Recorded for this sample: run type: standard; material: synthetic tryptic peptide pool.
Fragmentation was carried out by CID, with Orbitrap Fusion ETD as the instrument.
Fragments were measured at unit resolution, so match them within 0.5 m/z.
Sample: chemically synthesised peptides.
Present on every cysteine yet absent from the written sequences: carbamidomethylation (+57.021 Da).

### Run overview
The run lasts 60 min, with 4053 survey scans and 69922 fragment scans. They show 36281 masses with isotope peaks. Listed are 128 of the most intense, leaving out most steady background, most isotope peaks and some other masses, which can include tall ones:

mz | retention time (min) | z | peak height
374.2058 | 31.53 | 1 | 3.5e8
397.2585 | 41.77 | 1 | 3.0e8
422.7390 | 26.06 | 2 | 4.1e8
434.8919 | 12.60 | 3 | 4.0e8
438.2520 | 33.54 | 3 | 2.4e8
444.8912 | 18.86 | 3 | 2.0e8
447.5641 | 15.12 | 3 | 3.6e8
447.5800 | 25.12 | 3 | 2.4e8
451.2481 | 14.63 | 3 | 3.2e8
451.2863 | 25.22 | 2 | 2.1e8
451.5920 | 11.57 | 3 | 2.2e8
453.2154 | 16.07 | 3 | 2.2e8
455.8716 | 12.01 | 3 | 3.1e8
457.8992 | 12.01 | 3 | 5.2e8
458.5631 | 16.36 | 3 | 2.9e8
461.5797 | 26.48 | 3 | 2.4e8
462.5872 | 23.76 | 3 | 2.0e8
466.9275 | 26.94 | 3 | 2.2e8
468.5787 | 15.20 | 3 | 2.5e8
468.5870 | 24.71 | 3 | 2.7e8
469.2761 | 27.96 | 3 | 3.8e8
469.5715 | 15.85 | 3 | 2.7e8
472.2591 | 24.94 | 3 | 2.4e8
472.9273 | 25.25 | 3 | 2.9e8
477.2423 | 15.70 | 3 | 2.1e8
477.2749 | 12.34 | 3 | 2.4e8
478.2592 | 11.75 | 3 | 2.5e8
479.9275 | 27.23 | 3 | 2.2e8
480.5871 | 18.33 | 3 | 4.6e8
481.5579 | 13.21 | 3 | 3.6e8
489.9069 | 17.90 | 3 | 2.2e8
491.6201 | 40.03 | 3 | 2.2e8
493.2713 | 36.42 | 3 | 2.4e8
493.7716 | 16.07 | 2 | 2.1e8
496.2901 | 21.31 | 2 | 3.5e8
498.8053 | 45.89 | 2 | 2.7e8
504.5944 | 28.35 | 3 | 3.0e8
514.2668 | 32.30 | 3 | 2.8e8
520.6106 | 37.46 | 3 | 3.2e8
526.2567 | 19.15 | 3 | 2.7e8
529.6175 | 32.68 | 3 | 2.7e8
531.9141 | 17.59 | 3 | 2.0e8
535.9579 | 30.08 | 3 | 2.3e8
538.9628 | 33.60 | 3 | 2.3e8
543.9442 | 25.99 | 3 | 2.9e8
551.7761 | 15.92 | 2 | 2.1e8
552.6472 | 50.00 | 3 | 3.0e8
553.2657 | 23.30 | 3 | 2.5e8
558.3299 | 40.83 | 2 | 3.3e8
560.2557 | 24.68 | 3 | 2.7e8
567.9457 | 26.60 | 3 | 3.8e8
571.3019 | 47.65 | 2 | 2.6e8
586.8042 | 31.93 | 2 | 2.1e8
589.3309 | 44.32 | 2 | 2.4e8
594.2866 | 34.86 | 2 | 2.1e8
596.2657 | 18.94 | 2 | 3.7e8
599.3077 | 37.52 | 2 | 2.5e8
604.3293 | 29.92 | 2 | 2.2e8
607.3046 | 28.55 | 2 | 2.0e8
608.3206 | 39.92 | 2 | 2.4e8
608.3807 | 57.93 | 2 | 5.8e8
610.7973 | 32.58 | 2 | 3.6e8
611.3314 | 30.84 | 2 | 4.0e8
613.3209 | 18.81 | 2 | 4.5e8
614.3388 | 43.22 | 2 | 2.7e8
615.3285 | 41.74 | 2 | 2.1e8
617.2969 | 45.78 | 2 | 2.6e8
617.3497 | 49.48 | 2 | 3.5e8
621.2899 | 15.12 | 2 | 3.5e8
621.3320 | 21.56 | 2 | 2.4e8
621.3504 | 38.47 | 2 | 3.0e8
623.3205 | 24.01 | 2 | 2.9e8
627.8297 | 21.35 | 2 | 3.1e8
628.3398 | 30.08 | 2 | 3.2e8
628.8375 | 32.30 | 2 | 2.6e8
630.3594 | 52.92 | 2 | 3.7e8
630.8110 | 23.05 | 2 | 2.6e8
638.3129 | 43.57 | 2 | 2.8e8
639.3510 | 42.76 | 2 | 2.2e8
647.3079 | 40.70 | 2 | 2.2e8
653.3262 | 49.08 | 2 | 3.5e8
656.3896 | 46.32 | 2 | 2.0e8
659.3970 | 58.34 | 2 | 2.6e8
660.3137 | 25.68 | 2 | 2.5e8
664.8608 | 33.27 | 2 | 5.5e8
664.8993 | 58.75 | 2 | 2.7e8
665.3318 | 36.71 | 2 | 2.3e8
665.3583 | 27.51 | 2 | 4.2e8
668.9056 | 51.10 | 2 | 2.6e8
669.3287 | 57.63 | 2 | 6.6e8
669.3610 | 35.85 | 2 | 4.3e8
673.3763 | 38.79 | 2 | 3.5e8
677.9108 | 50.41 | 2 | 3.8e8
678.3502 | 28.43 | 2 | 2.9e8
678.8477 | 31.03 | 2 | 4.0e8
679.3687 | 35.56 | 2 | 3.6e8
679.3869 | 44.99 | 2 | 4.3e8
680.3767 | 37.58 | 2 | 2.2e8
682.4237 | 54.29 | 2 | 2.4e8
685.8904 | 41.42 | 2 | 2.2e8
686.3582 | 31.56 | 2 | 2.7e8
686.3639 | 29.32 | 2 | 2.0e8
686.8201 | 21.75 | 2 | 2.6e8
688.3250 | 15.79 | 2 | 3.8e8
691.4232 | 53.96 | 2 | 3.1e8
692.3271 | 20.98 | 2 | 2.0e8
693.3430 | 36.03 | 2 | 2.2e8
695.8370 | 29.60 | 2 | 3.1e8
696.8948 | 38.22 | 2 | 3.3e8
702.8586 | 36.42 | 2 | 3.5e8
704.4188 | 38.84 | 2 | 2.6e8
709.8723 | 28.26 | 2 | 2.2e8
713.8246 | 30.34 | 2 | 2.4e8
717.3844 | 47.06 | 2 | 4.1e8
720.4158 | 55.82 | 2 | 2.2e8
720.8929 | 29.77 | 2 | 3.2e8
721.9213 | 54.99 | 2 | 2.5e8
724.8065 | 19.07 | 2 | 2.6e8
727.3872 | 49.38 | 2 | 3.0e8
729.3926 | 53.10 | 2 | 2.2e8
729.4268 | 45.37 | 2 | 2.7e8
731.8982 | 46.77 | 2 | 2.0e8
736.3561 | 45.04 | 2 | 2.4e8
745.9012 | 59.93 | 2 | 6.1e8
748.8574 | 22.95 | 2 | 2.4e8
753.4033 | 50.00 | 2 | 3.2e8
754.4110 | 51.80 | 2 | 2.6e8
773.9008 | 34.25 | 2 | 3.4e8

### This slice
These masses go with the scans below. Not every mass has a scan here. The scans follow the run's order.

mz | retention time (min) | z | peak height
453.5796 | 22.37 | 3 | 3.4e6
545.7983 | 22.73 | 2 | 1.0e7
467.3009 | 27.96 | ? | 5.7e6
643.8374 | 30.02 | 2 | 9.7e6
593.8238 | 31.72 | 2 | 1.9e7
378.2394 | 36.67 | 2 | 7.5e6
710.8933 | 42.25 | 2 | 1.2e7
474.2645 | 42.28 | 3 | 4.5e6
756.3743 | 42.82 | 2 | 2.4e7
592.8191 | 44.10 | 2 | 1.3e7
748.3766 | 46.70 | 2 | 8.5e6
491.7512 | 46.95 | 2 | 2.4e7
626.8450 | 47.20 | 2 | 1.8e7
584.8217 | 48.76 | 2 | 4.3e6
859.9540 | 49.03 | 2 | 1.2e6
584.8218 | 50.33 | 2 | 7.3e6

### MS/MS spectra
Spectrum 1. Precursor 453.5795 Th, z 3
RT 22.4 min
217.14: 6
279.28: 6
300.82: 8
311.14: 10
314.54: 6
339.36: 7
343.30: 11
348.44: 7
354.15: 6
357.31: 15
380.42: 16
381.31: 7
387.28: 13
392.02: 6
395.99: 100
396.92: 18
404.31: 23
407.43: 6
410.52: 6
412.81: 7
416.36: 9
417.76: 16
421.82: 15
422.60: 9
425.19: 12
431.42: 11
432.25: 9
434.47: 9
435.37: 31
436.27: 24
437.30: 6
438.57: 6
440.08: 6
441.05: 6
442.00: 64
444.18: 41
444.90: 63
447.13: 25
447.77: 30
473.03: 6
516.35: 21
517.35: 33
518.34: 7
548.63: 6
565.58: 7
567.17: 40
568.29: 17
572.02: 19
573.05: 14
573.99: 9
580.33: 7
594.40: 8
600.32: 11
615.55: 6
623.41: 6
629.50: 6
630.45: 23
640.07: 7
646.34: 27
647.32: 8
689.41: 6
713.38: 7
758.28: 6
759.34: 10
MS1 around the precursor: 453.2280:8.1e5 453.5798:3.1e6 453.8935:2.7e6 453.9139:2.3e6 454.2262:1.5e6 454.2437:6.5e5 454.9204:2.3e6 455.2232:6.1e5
Rank 1: VKNEELEIQEK, probability 99%
Fragment ions: {"300.82": "b5(2+)", "357.31": "b6(2+)", "380.42": "y6(2+)", "387.28": "y3-17", "404.31": "y3", "421.82": "b7(2+)", "444.90": "y7(2+)", "447.77": "parent-18(3+)", "517.35": "y4", "518.34": "y4 isotope", "600.32": "b5", "630.45": "y10(2+)", "646.34": "y5", "647.32": "y5 isotope", "713.38": "b6", "759.34": "y6"}

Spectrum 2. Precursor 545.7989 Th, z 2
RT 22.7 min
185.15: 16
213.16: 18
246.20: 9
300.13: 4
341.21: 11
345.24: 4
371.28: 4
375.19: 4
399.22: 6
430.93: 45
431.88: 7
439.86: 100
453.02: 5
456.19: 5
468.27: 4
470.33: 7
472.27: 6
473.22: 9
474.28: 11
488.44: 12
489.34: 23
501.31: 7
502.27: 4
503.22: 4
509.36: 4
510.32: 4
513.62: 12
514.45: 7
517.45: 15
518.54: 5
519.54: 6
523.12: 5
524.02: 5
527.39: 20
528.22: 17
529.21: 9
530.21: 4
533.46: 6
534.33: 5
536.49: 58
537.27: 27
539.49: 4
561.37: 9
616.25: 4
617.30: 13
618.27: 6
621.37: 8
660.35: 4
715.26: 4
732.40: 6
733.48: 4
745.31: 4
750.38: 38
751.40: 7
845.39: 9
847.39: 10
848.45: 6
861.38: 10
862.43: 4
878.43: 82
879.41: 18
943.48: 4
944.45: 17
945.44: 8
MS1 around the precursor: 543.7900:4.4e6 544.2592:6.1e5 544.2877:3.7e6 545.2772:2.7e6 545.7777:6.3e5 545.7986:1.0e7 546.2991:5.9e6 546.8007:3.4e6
Rank 1: LVQEM[Oxidation]EVVK, probability 99%
Fragment ions: {"185.15": "a2", "213.16": "b2", "246.20": "y2", "341.21": "b3", "345.24": "y3", "430.93": "y7-18(2+)", "439.86": "y7(2+)", "456.19": "y4-18", "470.33": "b4", "474.28": "y4", "489.34": "y8(2+)", "536.49": "parent-18(2+)", "617.30": "b5", "618.27": "b5 isotope", "621.37": "y5", "732.40": "y6-18", "733.48": "y6-18 isotope", "750.38": "y6", "751.40": "y6 isotope", "845.39": "b7", "861.38": "y7-17", "862.43": "y7-17 isotope", "878.43": "y7", "879.41": "y7 isotope", "944.45": "b8", "945.44": "b8 isotope"}

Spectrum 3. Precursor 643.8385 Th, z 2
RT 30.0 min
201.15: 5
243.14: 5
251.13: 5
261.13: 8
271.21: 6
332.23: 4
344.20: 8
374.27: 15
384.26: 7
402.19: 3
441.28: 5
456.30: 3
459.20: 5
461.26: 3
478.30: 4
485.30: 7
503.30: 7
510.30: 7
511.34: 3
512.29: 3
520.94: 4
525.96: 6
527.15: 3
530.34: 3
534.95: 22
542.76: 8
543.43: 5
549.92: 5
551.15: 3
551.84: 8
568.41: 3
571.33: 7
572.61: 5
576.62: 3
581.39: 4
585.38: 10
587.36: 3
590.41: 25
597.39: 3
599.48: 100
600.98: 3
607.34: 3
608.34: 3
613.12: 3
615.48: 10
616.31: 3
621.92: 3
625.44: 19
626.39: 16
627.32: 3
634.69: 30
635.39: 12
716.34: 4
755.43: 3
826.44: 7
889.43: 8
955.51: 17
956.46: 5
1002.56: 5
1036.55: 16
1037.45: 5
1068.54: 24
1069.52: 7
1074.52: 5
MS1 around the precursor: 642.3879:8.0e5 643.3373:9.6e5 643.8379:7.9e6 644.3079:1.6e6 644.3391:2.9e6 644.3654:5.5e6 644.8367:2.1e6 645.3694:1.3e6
Rank 1: VLSRDPSAELEA, probability 99%
Fragment ions: {"201.15": "y2-18", "332.23": "y3", "456.30": "b4", "461.26": "y4", "534.95": "b10(2+)", "543.43": "a5", "571.33": "b5", "585.38": "y11-18(2+)", "599.48": "b11(2+)", "634.69": "parent-18(2+)", "716.34": "y7", "755.43": "b7", "826.44": "b8", "955.51": "b9", "956.46": "b9 isotope", "1068.54": "b10", "1069.52": "b10 isotope", "1074.52": "y10"}

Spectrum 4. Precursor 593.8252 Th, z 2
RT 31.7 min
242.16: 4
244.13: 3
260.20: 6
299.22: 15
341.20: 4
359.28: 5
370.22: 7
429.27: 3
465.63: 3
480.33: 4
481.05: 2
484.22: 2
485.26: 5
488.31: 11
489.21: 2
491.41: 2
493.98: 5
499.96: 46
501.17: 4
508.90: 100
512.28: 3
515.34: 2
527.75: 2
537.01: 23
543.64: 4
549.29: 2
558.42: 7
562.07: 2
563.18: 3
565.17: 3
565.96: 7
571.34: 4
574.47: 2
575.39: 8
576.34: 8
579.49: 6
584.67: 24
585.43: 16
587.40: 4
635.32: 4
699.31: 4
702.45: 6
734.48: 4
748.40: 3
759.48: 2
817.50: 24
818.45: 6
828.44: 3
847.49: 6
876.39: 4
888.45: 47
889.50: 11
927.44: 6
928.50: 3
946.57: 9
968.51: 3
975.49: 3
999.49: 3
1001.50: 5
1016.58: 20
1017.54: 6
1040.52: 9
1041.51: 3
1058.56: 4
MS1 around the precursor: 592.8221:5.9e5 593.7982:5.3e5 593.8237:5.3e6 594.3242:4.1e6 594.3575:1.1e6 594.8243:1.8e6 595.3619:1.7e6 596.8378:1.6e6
Rank 1: AVQADDVEVLK, probability 99%
Fragment ions: {"242.16": "y2-18", "260.20": "y2", "299.22": "b3", "359.28": "y3", "370.22": "b4", "485.26": "b5", "488.31": "y4", "489.21": "y4 isotope", "499.96": "y9-18(2+)", "508.90": "y9(2+)", "584.67": "parent-18(2+)", "587.40": "y5", "699.31": "b7", "702.45": "y6", "817.50": "y7", "818.45": "y7 isotope", "828.44": "b8", "888.45": "y8", "889.50": "y8 isotope", "927.44": "b9", "928.50": "b9 isotope", "999.49": "y9-17", "1016.58": "y9", "1017.54": "y9 isotope", "1040.52": "b10", "1041.51": "b10 isotope"}

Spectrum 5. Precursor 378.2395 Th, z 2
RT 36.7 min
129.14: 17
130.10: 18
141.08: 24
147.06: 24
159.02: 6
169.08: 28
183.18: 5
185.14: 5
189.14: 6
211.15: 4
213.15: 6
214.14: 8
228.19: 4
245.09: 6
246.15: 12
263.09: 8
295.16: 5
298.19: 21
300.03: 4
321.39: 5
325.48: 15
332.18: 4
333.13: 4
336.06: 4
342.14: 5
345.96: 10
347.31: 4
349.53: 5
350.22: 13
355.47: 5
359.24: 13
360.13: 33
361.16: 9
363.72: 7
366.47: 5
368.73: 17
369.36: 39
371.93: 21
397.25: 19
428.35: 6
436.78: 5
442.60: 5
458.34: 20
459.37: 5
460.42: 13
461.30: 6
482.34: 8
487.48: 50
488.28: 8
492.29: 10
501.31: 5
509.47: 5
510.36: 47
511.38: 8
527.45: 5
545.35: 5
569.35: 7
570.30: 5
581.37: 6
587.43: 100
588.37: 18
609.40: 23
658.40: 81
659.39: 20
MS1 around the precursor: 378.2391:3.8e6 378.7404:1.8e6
Rank 1: PAEVLVK, probability 99%
Fragment ions: {"129.14": "y1-18", "130.10": "y1-17", "141.08": "a2", "147.06": "y1", "169.08": "b2", "228.19": "y2-18", "246.15": "y2", "298.19": "b3", "359.24": "y3", "369.36": "parent-18(2+)", "397.25": "b4", "458.34": "y4", "459.37": "y4 isotope", "482.34": "a5", "492.29": "b5-18", "510.36": "b5", "511.38": "b5 isotope", "569.35": "y5-18", "581.37": "a6", "587.43": "y5", "588.37": "y5 isotope", "609.40": "b6", "658.40": "y6", "659.39": "y6 isotope"}

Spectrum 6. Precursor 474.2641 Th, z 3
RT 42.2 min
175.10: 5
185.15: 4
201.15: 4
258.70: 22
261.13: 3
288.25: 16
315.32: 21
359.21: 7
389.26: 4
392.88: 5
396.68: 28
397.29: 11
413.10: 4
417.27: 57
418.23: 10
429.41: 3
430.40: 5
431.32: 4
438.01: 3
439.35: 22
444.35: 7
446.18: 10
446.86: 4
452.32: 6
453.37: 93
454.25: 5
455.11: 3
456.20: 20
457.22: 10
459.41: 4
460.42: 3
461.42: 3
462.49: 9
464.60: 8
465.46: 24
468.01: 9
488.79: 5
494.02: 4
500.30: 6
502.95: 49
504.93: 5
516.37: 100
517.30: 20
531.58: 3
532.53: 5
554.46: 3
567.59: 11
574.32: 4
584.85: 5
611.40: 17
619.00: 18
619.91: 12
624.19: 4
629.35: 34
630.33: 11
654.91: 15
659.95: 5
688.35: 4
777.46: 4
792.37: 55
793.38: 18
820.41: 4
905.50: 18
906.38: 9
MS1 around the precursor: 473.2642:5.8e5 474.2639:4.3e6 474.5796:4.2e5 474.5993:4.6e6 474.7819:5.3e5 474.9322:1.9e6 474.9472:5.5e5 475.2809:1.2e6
Rank 1: KEEIEYLVELR, probability 99%
Fragment ions: {"175.10": "y1", "258.70": "y4(2+)", "288.25": "y2", "315.32": "b5(2+) or y5(2+)", "359.21": "a3", "396.68": "b6(2+) or y6(2+)", "417.27": "y3", "418.23": "y3 isotope", "453.37": "b7(2+)", "461.42": "y7(2+)", "500.30": "b4", "502.95": "b8(2+)", "516.37": "y4", "517.30": "y4 isotope", "567.59": "b9(2+)", "611.40": "y5-18 or b5-18", "629.35": "b5 or y5", "792.37": "b6", "793.38": "b6 isotope", "905.50": "b7", "906.38": "b7 isotope"}

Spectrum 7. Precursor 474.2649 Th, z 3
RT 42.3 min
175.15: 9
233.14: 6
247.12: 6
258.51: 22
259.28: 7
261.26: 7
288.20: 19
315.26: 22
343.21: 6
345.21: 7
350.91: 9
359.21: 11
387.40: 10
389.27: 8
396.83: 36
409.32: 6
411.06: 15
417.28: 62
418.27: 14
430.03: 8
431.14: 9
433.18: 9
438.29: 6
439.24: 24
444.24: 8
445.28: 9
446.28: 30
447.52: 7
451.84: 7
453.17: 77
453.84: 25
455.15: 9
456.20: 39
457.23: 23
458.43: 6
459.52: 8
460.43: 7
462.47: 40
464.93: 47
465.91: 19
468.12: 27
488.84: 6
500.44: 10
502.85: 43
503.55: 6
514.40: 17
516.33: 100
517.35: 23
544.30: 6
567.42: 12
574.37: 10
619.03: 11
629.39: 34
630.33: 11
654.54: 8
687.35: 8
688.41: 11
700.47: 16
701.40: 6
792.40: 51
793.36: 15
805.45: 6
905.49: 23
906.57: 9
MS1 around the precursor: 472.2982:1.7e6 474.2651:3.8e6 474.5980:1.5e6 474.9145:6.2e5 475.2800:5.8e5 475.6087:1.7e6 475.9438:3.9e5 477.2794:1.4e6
Same precursor as scan 6 and at about the same time. Recurring here: that scan's b7, b7(2+), b8(2+), b9(2+), y1, y2, y3 and y4.
Rank 1: KEEIEYLVELR, probability 99%
Fragment ions: {"175.15": "y1", "288.20": "y2", "315.26": "y5(2+) or b5(2+)", "359.21": "a3", "396.83": "b6(2+) or y6(2+)", "417.28": "y3", "418.27": "y3 isotope", "444.24": "b7-18(2+)", "453.17": "b7(2+)", "500.44": "b4", "502.85": "b8(2+)", "516.33": "y4", "517.35": "y4 isotope", "567.42": "b9(2+)", "629.39": "y5", "630.33": "y5 isotope", "792.40": "b6 or y6", "905.49": "b7", "906.57": "b7 isotope"}

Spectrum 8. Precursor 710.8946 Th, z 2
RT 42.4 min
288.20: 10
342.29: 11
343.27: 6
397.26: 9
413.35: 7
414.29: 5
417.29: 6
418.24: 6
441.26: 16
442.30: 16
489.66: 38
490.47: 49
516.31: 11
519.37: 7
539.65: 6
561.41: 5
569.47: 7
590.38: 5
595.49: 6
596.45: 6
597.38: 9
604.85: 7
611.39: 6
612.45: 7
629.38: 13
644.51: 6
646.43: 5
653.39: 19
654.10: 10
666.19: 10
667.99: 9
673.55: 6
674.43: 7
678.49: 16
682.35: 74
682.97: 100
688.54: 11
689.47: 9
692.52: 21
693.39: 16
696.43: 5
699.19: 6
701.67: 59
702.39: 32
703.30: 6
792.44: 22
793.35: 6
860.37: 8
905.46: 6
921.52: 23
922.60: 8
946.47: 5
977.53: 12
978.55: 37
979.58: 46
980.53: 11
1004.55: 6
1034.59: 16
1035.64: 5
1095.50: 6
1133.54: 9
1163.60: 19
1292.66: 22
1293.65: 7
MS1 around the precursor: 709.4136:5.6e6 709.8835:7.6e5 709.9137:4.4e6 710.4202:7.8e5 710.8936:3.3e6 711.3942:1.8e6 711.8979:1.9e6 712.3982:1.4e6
Same neutral mass as scan 7, in a different charge state and at about the same time. Shared peaks include scan 7's b7, y2, y3, y4 and y5.
Rank 1: KEEIEYLVELR, probability 99%
Fragment ions: {"288.20": "y2", "417.29": "y3", "516.31": "y4", "629.38": "y5", "701.67": "parent-18(2+)", "792.44": "y6", "793.35": "y6 isotope", "905.46": "b7", "921.52": "y7", "922.60": "y7 isotope", "1004.55": "b8", "1034.59": "y8", "1035.64": "y8 isotope", "1133.54": "b9", "1163.60": "y9", "1292.66": "y10", "1293.65": "y10 isotope"}

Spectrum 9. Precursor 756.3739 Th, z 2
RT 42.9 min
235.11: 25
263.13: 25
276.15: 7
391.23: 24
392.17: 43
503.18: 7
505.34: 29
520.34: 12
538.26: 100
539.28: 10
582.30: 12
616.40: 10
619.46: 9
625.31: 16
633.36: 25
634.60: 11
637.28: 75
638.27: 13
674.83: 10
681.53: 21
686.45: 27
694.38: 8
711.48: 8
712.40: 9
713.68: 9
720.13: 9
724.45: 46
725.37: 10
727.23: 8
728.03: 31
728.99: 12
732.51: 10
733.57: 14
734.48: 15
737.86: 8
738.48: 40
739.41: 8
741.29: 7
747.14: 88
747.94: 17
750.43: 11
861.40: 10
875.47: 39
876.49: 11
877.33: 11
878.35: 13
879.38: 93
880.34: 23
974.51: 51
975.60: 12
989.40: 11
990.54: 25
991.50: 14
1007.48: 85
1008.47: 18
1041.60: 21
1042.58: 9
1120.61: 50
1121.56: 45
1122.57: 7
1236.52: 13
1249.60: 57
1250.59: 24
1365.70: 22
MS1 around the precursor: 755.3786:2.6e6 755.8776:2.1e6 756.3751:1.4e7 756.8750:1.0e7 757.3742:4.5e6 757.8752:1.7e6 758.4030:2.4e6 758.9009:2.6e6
Rank 1: YVELQELVM[Oxidation]DEK, probability 99%
Fragment ions: {"235.11": "a2", "263.13": "b2", "276.15": "y2", "391.23": "y3", "392.17": "b3", "505.34": "b4", "538.26": "y4", "539.28": "y4 isotope", "616.40": "b5-17 or y10-18(2+)", "625.31": "y10(2+)", "633.36": "b5", "637.28": "y5", "638.27": "y5 isotope", "674.83": "y11(2+)", "747.14": "parent-18(2+)", "750.43": "y6", "861.40": "y7-18", "875.47": "b7", "876.49": "b7 isotope", "879.38": "y7", "880.34": "y7 isotope", "974.51": "b8", "975.60": "b8 isotope", "1007.48": "y8", "1008.47": "y8 isotope", "1120.61": "y9", "1236.52": "b10", "1249.60": "y10", "1250.59": "y10 isotope", "1365.70": "b11"}

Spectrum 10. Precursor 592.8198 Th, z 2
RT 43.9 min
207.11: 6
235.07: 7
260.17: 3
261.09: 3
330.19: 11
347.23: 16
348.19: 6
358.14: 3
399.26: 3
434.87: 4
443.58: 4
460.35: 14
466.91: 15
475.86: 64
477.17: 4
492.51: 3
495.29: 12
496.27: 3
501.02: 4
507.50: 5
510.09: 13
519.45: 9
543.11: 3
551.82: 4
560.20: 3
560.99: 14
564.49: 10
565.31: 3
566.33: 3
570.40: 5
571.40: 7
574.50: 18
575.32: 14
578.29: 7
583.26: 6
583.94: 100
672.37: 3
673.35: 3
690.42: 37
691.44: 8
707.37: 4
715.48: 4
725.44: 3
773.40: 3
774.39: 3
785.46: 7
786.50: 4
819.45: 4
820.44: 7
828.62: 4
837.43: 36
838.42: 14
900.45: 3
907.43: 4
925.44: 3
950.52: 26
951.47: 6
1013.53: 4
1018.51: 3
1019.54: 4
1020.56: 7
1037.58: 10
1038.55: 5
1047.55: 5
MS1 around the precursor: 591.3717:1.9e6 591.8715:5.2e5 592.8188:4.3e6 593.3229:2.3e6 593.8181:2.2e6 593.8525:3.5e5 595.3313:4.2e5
Rank 1: FSLM[Oxidation]TELSIK, probability 99%
Fragment ions: {"207.11": "a2", "235.07": "b2", "260.17": "y2", "330.19": "b3-18 or y3-17", "347.23": "y3", "348.19": "b3", "460.35": "y4", "466.91": "y8-18(2+)", "475.86": "y8(2+)", "477.17": "b4-18", "495.29": "b4", "496.27": "b4 isotope", "519.45": "y9(2+)", "571.40": "y5-18", "578.29": "b5-18", "583.94": "parent-18(2+)", "672.37": "y6-18", "690.42": "y6", "691.44": "y6 isotope", "707.37": "b6-18", "725.44": "b6", "819.45": "y7-18", "837.43": "y7", "838.42": "b7", "907.43": "b8-18", "925.44": "b8", "950.52": "y8", "951.47": "y8 isotope", "1019.54": "y9-18", "1037.58": "y9", "1038.55": "b9"}

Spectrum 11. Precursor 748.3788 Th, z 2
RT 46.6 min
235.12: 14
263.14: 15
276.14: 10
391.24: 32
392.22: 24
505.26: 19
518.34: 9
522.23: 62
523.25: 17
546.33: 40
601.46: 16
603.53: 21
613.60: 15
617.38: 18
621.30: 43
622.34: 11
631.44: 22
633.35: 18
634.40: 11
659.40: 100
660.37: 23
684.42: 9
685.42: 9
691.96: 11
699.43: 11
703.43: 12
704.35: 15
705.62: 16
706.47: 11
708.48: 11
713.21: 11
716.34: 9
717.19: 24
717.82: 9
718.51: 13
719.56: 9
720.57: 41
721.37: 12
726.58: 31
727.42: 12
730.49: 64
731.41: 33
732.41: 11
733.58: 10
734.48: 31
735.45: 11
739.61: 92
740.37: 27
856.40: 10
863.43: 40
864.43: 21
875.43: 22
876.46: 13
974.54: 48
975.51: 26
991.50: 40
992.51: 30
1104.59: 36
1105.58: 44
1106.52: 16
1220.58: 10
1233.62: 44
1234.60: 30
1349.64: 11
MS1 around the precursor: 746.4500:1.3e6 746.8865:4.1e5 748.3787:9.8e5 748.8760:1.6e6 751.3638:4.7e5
Relative to scan 9, this peptide measures about 15.99 Da lighter. Shared peaks include scan 9's b2, b3, b4, b5, b7, b8, y2 and y3. Shifted by that mass: that scan's b10 to 1220.58, b11 to 1349.64, y4 to 522.23, y5 to 621.30, y6 to 734.48.
Rank 1: YVELQELVMDEK, probability 99%
Fragment ions: {"235.12": "a2", "263.14": "b2", "276.14": "y2", "391.24": "y3", "392.22": "b3", "505.26": "b4", "522.23": "y4", "523.25": "y4 isotope", "617.38": "y10(2+)", "621.30": "y5", "622.34": "y5 isotope", "633.35": "b5", "716.34": "y6-18", "734.48": "y6", "735.45": "y6 isotope", "739.61": "parent-18(2+)", "863.43": "y7", "864.43": "y7 isotope", "875.43": "b7", "876.46": "b7 isotope", "974.54": "b8", "975.51": "b8 isotope", "991.50": "y8", "992.51": "y8 isotope", "1104.59": "y9", "1105.58": "b9", "1106.52": "b9 isotope", "1220.58": "b10", "1233.62": "y10", "1234.60": "y10 isotope", "1349.64": "b11"}

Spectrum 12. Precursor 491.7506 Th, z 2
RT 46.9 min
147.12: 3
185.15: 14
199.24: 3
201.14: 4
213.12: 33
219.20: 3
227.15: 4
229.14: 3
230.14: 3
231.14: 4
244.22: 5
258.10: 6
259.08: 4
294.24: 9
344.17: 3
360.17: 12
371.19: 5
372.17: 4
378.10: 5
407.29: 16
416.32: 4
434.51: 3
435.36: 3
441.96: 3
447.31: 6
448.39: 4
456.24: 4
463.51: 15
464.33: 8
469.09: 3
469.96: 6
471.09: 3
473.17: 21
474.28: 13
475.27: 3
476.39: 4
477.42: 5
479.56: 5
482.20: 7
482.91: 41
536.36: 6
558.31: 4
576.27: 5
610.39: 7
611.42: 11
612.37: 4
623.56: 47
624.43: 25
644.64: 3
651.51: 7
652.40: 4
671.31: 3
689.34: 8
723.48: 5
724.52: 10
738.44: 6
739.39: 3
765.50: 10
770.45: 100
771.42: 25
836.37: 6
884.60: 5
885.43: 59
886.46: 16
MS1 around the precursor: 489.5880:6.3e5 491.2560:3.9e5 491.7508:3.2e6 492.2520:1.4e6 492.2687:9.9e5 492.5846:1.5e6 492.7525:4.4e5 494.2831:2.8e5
Rank 1: PDFSELFK, probability 99%
Fragment ions: {"147.12": "y1", "185.15": "a2", "213.12": "b2", "294.24": "y2", "360.17": "b3", "407.29": "y3", "447.31": "b4", "482.91": "parent-18(2+)", "536.36": "y4", "558.31": "b5-18", "576.27": "b5", "623.56": "y5", "624.43": "y5 isotope", "671.31": "b6-18", "689.34": "b6", "770.45": "y6", "771.42": "y6 isotope", "836.37": "b7", "885.43": "y7", "886.46": "y7 isotope"}

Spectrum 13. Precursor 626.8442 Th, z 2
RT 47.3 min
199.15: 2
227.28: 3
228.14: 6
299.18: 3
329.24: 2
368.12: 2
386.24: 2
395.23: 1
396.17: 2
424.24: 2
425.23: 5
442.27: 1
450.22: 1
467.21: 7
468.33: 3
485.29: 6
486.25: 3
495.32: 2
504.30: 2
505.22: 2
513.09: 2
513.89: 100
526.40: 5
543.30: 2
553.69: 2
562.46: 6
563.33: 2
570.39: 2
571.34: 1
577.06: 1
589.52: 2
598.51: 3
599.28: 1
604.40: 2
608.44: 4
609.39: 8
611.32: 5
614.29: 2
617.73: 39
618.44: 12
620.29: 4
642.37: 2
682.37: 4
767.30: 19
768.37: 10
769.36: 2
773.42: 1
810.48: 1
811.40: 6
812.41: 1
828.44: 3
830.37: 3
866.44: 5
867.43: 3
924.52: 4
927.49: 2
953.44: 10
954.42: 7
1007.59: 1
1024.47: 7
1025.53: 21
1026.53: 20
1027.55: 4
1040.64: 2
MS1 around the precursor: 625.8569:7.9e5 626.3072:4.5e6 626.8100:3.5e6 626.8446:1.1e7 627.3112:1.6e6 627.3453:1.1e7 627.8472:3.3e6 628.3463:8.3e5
Rank 1: VQTLEAWVIHG, probability 99%
Fragment ions: {"228.14": "b2", "611.32": "y5", "617.73": "parent-18(2+)", "682.37": "y6", "828.44": "b7", "924.52": "y8", "1025.53": "y9"}

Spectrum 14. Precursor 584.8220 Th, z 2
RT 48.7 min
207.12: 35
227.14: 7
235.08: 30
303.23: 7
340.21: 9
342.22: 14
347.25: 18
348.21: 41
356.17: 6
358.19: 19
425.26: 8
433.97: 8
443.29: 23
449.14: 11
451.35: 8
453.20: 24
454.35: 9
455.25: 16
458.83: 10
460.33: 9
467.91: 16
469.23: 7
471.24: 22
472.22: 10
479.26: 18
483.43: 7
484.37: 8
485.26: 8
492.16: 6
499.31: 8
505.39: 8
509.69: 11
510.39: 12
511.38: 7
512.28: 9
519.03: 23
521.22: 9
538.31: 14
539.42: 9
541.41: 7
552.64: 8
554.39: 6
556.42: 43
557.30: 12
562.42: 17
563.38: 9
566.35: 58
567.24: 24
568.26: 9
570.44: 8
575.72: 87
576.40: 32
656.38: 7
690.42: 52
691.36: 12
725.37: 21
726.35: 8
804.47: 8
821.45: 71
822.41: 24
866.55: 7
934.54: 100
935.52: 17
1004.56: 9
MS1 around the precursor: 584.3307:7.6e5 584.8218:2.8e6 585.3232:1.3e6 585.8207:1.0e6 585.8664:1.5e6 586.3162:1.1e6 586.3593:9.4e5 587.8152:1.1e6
Relative to scan 10, the neutral mass is about 16.00 Da lighter. Recurring here: that scan's b2, b3, y3, y4 and y6. Shifted by that mass, divided by the ion's charge: that scan's b4 to 479.26, y7 to 821.45, y8 to 934.54, y8(2+) to 467.91.
Rank 1: FSLMTELSIK, probability 99%
Fragment ions: {"207.12": "a2", "235.08": "b2", "347.25": "y3", "348.21": "b3", "443.29": "y4-17", "460.33": "y4", "467.91": "y8(2+)", "479.26": "b4", "575.72": "parent-18(2+)", "690.42": "y6", "804.47": "y7-17 or b7-18", "821.45": "y7", "934.54": "y8", "935.52": "y8 isotope", "1004.56": "b9-18 or y9-17"}

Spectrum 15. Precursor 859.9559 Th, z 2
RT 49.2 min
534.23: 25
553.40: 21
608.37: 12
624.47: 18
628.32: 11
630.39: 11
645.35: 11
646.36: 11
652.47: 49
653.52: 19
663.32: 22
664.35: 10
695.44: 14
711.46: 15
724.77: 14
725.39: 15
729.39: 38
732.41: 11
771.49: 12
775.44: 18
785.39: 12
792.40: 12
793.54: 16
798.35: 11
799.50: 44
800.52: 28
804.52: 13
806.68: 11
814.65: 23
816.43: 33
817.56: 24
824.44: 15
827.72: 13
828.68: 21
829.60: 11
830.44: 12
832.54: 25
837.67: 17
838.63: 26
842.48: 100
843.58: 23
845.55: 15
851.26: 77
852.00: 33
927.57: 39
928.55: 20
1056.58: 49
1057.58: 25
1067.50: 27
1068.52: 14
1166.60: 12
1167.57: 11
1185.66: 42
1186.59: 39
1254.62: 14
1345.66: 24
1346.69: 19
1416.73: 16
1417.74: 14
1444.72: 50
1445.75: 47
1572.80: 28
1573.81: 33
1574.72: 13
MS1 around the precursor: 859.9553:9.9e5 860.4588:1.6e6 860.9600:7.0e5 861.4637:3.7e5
Rank 1: [Acetyl]-RLLQVFQEECVQK, probability 50%
Fragment ions: {"534.23": "y4 or y8(2+)", "553.40": "b4", "624.47": "a5", "645.35": "y5-18", "652.47": "b5", "653.52": "b5 isotope", "663.32": "y5", "664.35": "y5 isotope", "771.49": "a6", "792.40": "y6", "799.50": "b6", "800.52": "b6 isotope", "851.26": "parent-18(2+)", "927.57": "b7", "928.55": "b7 isotope", "1056.58": "b8", "1057.58": "b8 isotope", "1067.50": "y8", "1068.52": "y8 isotope", "1166.60": "y9", "1167.57": "y9 isotope", "1185.66": "b9", "1186.59": "b9 isotope", "1345.66": "b10", "1346.69": "b10 isotope", "1416.73": "a11", "1444.72": "b11", "1445.75": "b11 isotope", "1572.80": "b12", "1573.81": "b12 isotope"}

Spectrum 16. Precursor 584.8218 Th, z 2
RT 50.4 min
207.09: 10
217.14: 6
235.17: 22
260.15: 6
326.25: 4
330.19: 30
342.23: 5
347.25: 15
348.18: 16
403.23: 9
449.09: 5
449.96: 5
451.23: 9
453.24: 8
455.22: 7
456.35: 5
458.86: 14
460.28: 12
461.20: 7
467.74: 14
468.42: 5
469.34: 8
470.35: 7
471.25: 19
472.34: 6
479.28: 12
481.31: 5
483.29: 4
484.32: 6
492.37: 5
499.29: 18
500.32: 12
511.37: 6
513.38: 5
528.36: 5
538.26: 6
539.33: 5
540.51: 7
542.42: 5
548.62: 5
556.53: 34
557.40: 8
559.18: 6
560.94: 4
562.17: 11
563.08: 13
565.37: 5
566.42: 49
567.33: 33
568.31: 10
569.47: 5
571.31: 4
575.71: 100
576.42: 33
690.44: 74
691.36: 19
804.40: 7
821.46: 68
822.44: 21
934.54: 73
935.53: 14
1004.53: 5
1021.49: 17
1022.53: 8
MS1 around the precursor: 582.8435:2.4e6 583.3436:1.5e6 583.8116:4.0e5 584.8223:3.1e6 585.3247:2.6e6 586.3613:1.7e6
The same precursor as scan 14, but 2 min later. Shared peaks include scan 14's b3, b4, y3, y4, y6, y7, y8 and y8(2+).
Rank 1: FSLMTELSIK, probability 99%
Fragment ions: {"207.09": "a2", "217.14": "b2-18", "235.17": "b2", "260.15": "y2", "330.19": "b3-18", "347.25": "y3", "348.18": "b3", "451.23": "a4", "458.86": "y8-18(2+)", "460.28": "y4", "467.74": "y8(2+)", "479.28": "b4", "511.37": "y9(2+)", "571.31": "y5-18", "575.71": "parent-18(2+)", "690.44": "y6", "821.46": "y7", "822.44": "b7", "934.54": "y8", "935.53": "y8 isotope", "1021.49": "y9", "1022.53": "b9"}

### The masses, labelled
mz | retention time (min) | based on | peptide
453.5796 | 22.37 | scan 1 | VKNEELEIQEK
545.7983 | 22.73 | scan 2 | LVQEM[Oxidation]EVVK
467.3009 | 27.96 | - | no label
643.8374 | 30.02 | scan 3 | VLSRDPSAELEA
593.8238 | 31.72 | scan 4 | AVQADDVEVLK
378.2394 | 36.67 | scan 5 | PAEVLVK
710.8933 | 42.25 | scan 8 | KEEIEYLVELR
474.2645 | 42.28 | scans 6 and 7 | KEEIEYLVELR
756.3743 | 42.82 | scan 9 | YVELQELVM[Oxidation]DEK
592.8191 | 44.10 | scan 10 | FSLM[Oxidation]TELSIK
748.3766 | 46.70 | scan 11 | YVELQELVMDEK
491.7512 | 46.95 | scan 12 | PDFSELFK
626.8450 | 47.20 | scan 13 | VQTLEAWVIHG
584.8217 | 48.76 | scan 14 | FSLMTELSIK
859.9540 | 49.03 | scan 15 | [Acetyl]-RLLQVFQEECVQK (uncertain)
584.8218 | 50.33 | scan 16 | FSLMTELSIK